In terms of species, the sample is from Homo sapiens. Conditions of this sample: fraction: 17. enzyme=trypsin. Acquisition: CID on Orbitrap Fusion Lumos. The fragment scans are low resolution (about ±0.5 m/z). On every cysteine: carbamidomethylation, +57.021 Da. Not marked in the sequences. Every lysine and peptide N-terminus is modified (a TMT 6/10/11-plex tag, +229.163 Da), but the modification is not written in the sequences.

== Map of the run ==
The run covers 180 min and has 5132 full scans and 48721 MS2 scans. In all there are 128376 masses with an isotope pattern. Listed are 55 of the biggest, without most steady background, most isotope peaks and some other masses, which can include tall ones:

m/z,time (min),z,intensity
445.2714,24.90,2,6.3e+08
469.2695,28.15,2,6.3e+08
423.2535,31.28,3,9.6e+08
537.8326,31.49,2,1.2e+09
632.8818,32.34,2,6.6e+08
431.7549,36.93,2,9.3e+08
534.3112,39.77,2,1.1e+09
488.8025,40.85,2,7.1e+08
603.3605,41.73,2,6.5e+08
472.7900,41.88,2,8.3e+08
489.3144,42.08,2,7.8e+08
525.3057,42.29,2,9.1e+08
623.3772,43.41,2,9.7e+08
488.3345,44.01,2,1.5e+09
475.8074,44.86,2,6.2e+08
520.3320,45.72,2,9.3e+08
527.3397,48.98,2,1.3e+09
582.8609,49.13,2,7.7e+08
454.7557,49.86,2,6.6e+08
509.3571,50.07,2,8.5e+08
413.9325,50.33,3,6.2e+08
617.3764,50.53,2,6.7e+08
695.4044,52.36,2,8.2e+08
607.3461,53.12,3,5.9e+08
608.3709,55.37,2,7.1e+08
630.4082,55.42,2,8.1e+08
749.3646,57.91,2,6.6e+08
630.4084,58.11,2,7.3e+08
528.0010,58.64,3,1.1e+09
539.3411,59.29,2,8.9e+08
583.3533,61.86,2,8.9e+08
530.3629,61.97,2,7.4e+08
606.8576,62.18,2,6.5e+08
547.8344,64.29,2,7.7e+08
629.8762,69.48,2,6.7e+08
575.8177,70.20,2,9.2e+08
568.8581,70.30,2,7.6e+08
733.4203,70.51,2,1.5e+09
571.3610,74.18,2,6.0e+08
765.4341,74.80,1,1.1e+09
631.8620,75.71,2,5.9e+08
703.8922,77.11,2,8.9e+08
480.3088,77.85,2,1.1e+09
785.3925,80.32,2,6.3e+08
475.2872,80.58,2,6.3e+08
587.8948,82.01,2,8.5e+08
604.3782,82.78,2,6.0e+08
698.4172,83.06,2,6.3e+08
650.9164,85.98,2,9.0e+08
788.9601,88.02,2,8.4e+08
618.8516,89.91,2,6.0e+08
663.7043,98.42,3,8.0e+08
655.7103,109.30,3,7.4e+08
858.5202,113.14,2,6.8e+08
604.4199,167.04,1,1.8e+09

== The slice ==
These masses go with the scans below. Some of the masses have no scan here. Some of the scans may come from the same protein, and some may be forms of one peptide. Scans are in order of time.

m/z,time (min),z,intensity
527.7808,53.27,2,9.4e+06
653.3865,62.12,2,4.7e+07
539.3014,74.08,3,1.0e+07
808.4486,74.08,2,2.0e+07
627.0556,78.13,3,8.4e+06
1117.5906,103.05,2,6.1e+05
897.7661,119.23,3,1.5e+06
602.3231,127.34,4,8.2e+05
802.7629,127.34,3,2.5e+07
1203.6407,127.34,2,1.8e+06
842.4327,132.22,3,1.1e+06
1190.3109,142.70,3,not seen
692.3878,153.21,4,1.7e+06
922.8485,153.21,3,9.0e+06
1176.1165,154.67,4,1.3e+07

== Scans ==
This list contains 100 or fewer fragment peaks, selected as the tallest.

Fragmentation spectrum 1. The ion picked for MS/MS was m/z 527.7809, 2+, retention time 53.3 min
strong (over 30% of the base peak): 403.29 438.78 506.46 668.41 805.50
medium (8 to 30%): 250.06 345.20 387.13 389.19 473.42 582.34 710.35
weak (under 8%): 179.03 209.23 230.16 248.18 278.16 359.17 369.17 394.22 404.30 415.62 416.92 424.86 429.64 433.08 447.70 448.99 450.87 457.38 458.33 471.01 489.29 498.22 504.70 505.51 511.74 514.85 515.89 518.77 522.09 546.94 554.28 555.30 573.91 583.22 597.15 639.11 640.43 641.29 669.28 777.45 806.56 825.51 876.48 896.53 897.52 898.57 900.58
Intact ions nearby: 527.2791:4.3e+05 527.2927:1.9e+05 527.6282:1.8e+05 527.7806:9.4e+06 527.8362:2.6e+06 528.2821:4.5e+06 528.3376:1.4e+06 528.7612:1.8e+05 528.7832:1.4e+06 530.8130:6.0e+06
Hits:
- DLPIHAC (0.99)
Ion assignments: 179.03 -> y1, 250.06 -> y2, 345.20 -> b1, 387.13 -> y3, 403.29 -> b5(2+), 438.78 -> b6(2+), 458.33 -> b2, 518.77 -> precursor-H2O(2+), 555.30 -> b3, 640.43 -> a4, 668.41 -> b4, 669.28 -> b4 M+1, 710.35 -> y6, 777.45 -> a5, 805.50 -> b5, 806.56 -> b5 M+1

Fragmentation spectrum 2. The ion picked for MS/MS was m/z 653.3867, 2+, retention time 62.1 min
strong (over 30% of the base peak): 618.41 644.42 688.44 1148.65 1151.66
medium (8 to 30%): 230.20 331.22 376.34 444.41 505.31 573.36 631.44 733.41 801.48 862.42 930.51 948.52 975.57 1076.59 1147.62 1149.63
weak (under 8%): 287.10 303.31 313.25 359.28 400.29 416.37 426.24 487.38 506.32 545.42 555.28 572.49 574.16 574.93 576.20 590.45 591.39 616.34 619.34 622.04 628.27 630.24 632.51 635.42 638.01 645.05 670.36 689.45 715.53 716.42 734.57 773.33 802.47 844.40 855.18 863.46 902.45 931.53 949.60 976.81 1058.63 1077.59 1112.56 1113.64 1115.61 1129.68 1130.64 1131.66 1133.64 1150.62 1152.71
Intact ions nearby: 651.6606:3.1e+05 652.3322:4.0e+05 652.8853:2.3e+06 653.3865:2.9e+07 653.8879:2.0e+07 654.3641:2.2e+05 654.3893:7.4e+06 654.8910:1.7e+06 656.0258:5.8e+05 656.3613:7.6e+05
Hits:
- TLEDLEK (0.55)
- TLEDIEK (0.45)
Ion assignments, assuming the first: 303.31 -> a1, 331.22 -> b1, 376.34 -> y1, 416.37 -> a2, 426.24 -> b2-H2O, 444.41 -> b2, 505.31 -> y2, 506.32 -> y2 M+1, 545.42 -> a3, 573.36 -> b3, 574.16 -> b3 M+1, 618.41 -> y3, 619.34 -> y3 M+1, 644.42 -> precursor-H2O(2+), 670.36 -> b4-H2O, 688.44 -> b4, 689.45 -> b4 M+1, 716.42 -> y4-NH3, 733.41 -> y4, 734.57 -> y4 M+1, 801.48 -> b5, 802.47 -> b5 M+1, 844.40 -> y5-H2O, 862.42 -> y5, 863.46 -> y5 M+1, 902.45 -> a6, 930.51 -> b6, 931.53 -> b6 M+1, 975.57 -> y6

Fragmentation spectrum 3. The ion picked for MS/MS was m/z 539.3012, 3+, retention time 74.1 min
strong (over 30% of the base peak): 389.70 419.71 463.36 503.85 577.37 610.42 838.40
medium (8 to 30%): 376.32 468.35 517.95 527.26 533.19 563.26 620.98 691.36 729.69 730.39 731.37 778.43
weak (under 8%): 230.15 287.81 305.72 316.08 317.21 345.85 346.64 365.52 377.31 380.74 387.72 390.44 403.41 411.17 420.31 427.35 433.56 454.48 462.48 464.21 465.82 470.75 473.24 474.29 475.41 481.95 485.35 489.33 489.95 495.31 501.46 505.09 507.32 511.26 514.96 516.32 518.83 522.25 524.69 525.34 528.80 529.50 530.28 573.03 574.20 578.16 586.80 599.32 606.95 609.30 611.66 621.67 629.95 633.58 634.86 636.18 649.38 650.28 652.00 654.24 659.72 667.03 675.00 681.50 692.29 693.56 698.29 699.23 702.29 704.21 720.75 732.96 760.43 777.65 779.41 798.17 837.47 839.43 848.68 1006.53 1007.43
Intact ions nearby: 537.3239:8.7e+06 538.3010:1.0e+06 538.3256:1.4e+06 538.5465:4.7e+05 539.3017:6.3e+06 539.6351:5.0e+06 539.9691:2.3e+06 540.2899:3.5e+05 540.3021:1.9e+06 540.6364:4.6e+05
Hits:
- YGIQM[Oxidation]PAFSK (0.99)
Ion assignments: 305.72 -> y3(2+), 376.32 -> y1, 377.31 -> y1 M+1, 389.70 -> y5(2+), 419.71 -> b5(2+), 463.36 -> y2 or y6(2+), 468.35 -> b6(2+), 503.85 -> b7(2+), 527.26 -> y7(2+), 533.19 -> precursor-H2O(3+), 563.26 -> b3, 577.37 -> b8(2+), 610.42 -> y3, 620.98 -> b9(2+), 691.36 -> b4, 692.29 -> b4 M+1, 778.43 -> y5, 779.41 -> y5 M+1, 838.40 -> b5, 839.43 -> b5 M+1, 1006.53 -> b7, 1007.43 -> b7 M+1

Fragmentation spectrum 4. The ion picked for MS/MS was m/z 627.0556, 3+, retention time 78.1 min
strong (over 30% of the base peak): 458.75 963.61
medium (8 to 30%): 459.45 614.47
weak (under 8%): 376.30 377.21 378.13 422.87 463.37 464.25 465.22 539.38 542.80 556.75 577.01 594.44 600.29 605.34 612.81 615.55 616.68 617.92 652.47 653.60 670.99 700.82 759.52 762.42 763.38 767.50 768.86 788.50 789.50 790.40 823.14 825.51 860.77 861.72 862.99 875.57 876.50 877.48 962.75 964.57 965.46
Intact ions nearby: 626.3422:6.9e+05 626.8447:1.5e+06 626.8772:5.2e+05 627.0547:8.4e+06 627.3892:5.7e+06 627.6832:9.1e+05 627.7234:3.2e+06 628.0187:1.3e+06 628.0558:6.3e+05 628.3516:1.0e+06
Hits:
- IKTDPVDIYK (0.99)
Ion assignments: 376.30 -> y1, 458.75 -> b4(2+), 539.38 -> y2, 614.47 -> b7(2+), 652.47 -> y3, 653.60 -> y3 M+1, 670.99 -> b8(2+), 767.50 -> y4, 963.61 -> y6, 964.57 -> y6 M+1

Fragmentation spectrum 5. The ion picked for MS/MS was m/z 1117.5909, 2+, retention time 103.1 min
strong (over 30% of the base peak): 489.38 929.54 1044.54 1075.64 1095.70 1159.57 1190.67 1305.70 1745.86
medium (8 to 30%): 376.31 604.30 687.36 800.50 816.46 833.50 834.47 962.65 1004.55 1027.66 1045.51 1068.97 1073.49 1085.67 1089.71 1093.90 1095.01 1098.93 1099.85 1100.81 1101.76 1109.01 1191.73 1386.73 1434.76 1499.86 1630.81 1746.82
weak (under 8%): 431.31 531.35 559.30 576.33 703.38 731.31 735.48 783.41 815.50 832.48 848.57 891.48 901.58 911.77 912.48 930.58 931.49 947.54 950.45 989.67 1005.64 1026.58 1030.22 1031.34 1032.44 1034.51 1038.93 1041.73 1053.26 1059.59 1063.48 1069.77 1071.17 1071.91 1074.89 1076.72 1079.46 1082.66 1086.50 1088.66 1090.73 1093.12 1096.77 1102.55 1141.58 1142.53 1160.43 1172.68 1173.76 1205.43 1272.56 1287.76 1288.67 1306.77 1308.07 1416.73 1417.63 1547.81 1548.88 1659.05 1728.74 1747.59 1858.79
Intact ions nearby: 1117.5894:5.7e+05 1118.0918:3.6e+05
Hits:
- SNQQLEN[Deamidated]DLNLMDIK (0.99)
Ion assignments: 376.31 -> y1, 431.31 -> b2, 489.38 -> y2, 531.35 -> a3, 559.30 -> b3, 604.30 -> y3, 687.36 -> b4, 735.48 -> y4, 783.41 -> b5-NH3, 800.50 -> b5, 848.57 -> y5, 901.58 -> a6, 912.48 -> b6-NH3, 929.54 -> b6, 930.58 -> b6 M+1, 962.65 -> y6, 1026.58 -> b7-H2O, 1044.54 -> b7, 1045.51 -> b7 M+1, 1075.64 -> y7, 1076.72 -> y7 M+1, 1141.58 -> b8-H2O, 1159.57 -> b8, 1160.43 -> b8 M+1, 1172.68 -> y8-H2O, 1190.67 -> y8, 1191.73 -> y8 M+1, 1272.56 -> b9, 1287.76 -> y9-H2O, 1305.70 -> y9, 1306.77 -> y9 M+1, 1386.73 -> b10, 1416.73 -> y10-H2O, 1417.63 -> y10-H2O M+1, 1434.76 -> y10, 1499.86 -> b11, 1547.81 -> y11, 1548.88 -> y11 M+1, 1630.81 -> b12, 1728.74 -> b13-NH3, 1745.86 -> b13, 1746.82 -> b13 M+1, 1858.79 -> b14

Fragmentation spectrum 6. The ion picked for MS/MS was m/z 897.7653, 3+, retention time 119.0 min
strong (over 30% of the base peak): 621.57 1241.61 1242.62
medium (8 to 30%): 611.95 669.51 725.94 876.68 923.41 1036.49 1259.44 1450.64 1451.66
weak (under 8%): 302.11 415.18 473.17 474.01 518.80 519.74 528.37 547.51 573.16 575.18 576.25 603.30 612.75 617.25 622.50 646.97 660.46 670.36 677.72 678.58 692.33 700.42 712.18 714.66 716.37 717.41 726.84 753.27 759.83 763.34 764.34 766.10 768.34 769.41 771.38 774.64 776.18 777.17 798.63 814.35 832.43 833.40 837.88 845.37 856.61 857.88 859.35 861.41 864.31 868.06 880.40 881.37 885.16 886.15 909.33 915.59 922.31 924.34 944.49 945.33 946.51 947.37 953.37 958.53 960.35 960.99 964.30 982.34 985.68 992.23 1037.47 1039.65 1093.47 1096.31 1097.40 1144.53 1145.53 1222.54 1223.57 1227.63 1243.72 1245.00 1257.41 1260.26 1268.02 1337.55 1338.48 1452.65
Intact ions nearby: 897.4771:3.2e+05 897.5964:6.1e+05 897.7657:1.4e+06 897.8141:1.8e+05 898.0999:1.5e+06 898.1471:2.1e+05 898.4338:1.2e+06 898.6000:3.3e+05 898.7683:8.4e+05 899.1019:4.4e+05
Hits:
- WM[Oxidation]EACLGEDLPPTTELEEGLR (0.98)
Ion assignments: 302.11 -> y5(2+), 611.95 -> b8(2+), 621.57 -> y11(2+), 669.51 -> b9(2+) or y12-NH3(2+), 692.33 -> b3, 725.94 -> b10(2+), 763.34 -> b4, 764.34 -> b4 M+1, 845.37 -> y7, 876.68 -> y16-NH3(2+), 923.41 -> b5, 924.34 -> b5 M+1, 1036.49 -> b6, 1037.47 -> b6 M+1, 1093.47 -> b7, 1144.53 -> y10, 1241.61 -> y11, 1242.62 -> y11 M+1, 1259.44 -> b20(2+), 1337.55 -> b9, 1338.48 -> b9 M+1, 1450.64 -> b10, 1451.66 -> b10 M+1

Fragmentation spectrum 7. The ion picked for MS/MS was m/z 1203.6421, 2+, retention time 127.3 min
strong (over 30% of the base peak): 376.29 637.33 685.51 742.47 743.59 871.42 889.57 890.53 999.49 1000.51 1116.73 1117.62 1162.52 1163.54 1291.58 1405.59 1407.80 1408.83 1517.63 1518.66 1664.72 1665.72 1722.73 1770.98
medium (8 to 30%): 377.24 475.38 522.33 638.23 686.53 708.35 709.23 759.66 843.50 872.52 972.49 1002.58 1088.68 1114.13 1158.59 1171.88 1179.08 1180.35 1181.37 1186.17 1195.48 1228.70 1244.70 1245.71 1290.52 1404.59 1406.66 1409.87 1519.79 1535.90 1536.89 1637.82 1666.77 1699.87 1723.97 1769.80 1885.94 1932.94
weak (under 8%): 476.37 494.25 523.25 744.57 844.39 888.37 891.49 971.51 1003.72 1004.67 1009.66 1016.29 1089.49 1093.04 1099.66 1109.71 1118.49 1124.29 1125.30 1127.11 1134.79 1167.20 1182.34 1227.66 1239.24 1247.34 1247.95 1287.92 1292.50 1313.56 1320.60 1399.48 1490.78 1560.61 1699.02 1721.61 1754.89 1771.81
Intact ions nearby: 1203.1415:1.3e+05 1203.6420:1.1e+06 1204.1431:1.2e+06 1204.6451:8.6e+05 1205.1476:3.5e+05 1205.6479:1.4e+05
Hits:
- YEDAYQYQNIFGPLVK (0.99)
Ion assignments: 376.29 -> y1, 377.24 -> y1 M+1, 475.38 -> y2, 476.37 -> y2 M+1, 494.25 -> a2, 522.33 -> b2, 637.33 -> b3, 638.23 -> b3 M+1, 685.51 -> y4, 686.53 -> y4 M+1, 708.35 -> b4, 709.23 -> b4 M+1, 742.47 -> y5, 743.59 -> y5 M+1, 843.50 -> a5, 871.42 -> b5, 889.57 -> y6, 971.51 -> a6, 999.49 -> b6, 1000.51 -> b6 M+1, 1002.58 -> y7, 1003.72 -> y7 M+1, 1099.66 -> y8-NH3, 1116.73 -> y8, 1117.62 -> y8 M+1, 1162.52 -> b7, 1195.48 -> precursor-NH3(2+), 1227.66 -> y9-NH3, 1244.70 -> y9, 1290.52 -> b8, 1404.59 -> b9, 1407.80 -> y10, 1517.63 -> b10, 1535.90 -> y11, 1664.72 -> b11, 1699.02 -> y12

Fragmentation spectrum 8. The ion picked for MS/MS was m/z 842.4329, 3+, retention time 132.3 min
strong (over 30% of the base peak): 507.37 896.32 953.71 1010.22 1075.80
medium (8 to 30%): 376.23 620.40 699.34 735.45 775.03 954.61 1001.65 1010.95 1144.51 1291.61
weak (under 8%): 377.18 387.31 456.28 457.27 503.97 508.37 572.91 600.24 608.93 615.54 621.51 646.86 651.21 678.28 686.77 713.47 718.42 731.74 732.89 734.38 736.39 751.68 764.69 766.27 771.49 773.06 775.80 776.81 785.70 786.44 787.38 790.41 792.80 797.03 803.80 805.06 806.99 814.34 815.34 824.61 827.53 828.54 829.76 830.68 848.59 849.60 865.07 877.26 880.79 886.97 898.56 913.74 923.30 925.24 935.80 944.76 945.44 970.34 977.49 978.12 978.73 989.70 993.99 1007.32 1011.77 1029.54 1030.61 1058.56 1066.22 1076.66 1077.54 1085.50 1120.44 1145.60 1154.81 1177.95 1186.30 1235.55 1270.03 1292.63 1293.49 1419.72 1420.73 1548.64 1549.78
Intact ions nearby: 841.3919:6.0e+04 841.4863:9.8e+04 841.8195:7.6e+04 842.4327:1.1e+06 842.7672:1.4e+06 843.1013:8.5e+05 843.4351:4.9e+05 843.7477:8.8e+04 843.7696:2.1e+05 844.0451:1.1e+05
Hits:
- LLDQSDQDFQEELDLMK (0.99)
Ion assignments: 376.23 -> y1, 377.18 -> y1 M+1, 456.28 -> b2, 457.27 -> b2 M+1, 507.37 -> y2, 508.37 -> y2 M+1, 620.40 -> y3, 621.51 -> y3 M+1, 699.34 -> b4, 718.42 -> y4-NH3, 735.45 -> y4, 736.39 -> y4 M+1, 775.03 -> b11(2+), 786.44 -> b5, 848.59 -> y5, 849.60 -> y5 M+1, 896.32 -> b13(2+), 953.71 -> b14(2+), 977.49 -> y6, 978.12 -> y14(2+), 1010.22 -> b15(2+), 1029.54 -> b7, 1030.61 -> b7 M+1, 1075.80 -> b16(2+), 1144.51 -> b8, 1145.60 -> b8 M+1, 1291.61 -> b9, 1292.63 -> b9 M+1, 1419.72 -> b10, 1420.73 -> b10 M+1, 1548.64 -> b11, 1549.78 -> b11 M+1

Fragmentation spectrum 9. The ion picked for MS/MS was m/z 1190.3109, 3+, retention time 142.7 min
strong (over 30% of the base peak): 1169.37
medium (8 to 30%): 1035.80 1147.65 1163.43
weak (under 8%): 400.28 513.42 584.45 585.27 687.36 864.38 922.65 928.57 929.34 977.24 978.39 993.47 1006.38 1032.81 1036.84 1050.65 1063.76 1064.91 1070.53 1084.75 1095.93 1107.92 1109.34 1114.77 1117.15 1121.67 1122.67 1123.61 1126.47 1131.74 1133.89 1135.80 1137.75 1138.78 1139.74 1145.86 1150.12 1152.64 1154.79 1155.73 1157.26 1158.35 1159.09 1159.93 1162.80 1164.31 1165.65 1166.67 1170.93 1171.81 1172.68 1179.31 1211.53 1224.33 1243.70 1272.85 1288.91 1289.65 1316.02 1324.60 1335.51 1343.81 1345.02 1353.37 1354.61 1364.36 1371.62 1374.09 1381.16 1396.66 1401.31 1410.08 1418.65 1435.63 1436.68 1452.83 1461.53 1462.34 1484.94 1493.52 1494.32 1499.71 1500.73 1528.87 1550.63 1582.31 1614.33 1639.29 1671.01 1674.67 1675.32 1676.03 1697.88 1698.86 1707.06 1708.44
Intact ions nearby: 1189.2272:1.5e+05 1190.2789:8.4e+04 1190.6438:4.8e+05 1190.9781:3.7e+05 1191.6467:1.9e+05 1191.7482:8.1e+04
Hits:
- LGLAPQIQDLYGKVDFTEEEINNM[Oxidation]K (0.99)
Ion assignments: 400.28 -> b2, 513.42 -> b3, 584.45 -> b4, 585.27 -> b4 M+1, 928.57 -> b13(2+), 1035.80 -> b15(2+), 1109.34 -> b16(2+), 1147.65 -> b9-H2O, 1159.93 -> b17(2+), 1165.65 -> b9, 1166.67 -> b9 M+1, 1224.33 -> b18(2+), 1288.91 -> b19(2+), 1353.37 -> b20(2+), 1493.52 -> y21(2+), 1499.71 -> y10, 1500.73 -> y10 M+1, 1528.87 -> y22(2+)

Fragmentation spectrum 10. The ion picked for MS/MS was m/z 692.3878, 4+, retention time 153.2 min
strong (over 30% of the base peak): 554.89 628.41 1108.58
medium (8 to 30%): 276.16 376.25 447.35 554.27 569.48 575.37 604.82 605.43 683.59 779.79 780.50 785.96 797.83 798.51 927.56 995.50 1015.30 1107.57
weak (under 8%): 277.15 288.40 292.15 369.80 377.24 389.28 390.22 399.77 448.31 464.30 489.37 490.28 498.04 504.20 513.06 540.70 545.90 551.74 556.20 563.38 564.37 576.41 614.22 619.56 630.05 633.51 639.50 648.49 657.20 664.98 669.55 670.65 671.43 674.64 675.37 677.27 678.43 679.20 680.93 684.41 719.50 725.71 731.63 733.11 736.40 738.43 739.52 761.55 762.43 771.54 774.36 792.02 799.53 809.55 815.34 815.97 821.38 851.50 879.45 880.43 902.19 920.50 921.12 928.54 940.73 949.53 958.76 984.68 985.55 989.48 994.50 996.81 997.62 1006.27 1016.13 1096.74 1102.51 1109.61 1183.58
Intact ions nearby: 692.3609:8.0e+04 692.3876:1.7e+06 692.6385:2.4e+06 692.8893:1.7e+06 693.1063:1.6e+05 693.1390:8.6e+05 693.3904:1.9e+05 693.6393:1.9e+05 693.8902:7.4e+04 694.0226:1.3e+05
Hits:
- LVNLEEPLASTYQDILYQAK (0.99)
Ion assignments: 376.25 -> y1, 377.24 -> y1 M+1, 447.35 -> y2, 448.31 -> y2 M+1, 569.48 -> b8(2+), 575.37 -> y3, 576.41 -> y3 M+1, 604.82 -> b9(2+) or y8(2+), 669.55 -> b4, 736.40 -> y10(2+), 738.43 -> y4, 739.52 -> y4 M+1, 779.79 -> y11(2+), 780.50 -> b5-H2O or b12(2+), 798.51 -> b5, 799.53 -> b5 M+1, 851.50 -> y5, 920.50 -> y14(2+), 927.56 -> b6, 928.54 -> b6 M+1, 1015.30 -> b16(2+)

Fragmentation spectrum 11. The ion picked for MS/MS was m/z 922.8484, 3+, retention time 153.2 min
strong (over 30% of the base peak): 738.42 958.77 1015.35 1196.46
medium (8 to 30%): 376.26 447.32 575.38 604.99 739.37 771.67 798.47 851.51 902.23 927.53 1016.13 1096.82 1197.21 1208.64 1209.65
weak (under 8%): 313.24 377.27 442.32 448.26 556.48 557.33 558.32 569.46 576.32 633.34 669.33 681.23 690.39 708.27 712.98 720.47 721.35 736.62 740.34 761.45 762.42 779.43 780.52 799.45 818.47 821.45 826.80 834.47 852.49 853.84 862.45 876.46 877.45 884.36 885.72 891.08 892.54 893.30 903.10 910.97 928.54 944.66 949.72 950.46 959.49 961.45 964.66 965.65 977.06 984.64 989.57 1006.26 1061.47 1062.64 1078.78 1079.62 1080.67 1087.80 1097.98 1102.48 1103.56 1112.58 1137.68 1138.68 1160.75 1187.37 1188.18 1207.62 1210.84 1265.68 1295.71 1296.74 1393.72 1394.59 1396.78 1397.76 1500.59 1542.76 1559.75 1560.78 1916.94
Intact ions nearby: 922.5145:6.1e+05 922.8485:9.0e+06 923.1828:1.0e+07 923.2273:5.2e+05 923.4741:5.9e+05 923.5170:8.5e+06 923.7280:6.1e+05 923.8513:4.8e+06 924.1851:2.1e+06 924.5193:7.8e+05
The same neutral mass as scan 10, at another charge and at about the same time. Shared peaks include that scan's b5, b6, b16(2+), y1, y2, y3, y4 and y5.
Hits:
- LVNLEEPLASTYQDILYQAK (0.99)
Ion assignments: 376.26 -> y1, 377.27 -> y1 M+1, 447.32 -> y2, 448.26 -> y2 M+1, 556.48 -> b3, 575.38 -> y3, 576.32 -> y3 M+1, 738.42 -> y4, 739.37 -> y4 M+1, 771.67 -> b12-H2O(2+) or y11-NH3(2+), 798.47 -> b5, 799.45 -> b5 M+1, 851.51 -> y5, 852.49 -> y5 M+1, 902.23 -> b14(2+), 927.53 -> b6, 928.54 -> b6 M+1, 949.72 -> b15-H2O(2+), 958.77 -> b15(2+), 1006.26 -> b16-H2O(2+), 1015.35 -> b16(2+), 1062.64 -> y7-NH3, 1079.62 -> y7, 1080.67 -> y7 M+1, 1096.82 -> b17(2+), 1137.68 -> b8, 1138.68 -> b8 M+1, 1160.75 -> b18(2+), 1196.46 -> b19(2+), 1207.62 -> y8, 1208.64 -> b9, 1209.65 -> b9 M+1, 1295.71 -> b10, 1296.74 -> b10 M+1, 1396.78 -> b11, 1397.76 -> b11 M+1

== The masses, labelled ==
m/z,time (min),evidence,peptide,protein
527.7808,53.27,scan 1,DLPIHAC,UPF1
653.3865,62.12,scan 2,TLEDLEK (I or L uncertain),UPF1 (or a close relative)
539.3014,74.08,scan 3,YGIQM[Oxidation]PAFSK,IQGAP1
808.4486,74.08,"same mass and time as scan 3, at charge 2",YGIQM[Oxidation]PAFSK,IQGAP1
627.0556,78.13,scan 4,IKTDPVDIYK,IQGAP1
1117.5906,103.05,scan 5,SNQQLEN[Deamidated]DLNLMDIK,IQGAP1
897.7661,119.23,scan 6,WM[Oxidation]EACLGEDLPPTTELEEGLR,IQGAP1
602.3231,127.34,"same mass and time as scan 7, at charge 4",YEDAYQYQNIFGPLVK,UPF1
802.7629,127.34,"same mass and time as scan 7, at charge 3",YEDAYQYQNIFGPLVK,UPF1
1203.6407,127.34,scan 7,YEDAYQYQNIFGPLVK,UPF1
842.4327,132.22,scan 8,LLDQSDQDFQEELDLMK,IQGAP1
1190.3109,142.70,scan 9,LGLAPQIQDLYGKVDFTEEEINNM[Oxidation]K,IQGAP1
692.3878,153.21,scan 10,LVNLEEPLASTYQDILYQAK,IQGAP1
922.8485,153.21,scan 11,LVNLEEPLASTYQDILYQAK,IQGAP1
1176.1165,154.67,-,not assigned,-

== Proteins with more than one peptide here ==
- Scans 1, 2 and 7: 3 peptides of Regulator of nonsense transcripts 1 (UPF1, Q92900). These scans cover residues 117-123, 276-282 and 296-311 of its 1129 residues. 1 of the peptides could also come from a close relative.
- Scans 3, 4, 5, 6, 8, 9, 10 and 11: 7 peptides of Ras GTPase-activating-like protein IQGAP1 (IQGAP1, P46940). These scans cover residues 53-73, 162-186, 192-201, 247-266, 875-891, 902-916 and 1087-1096 of its 1657 residues.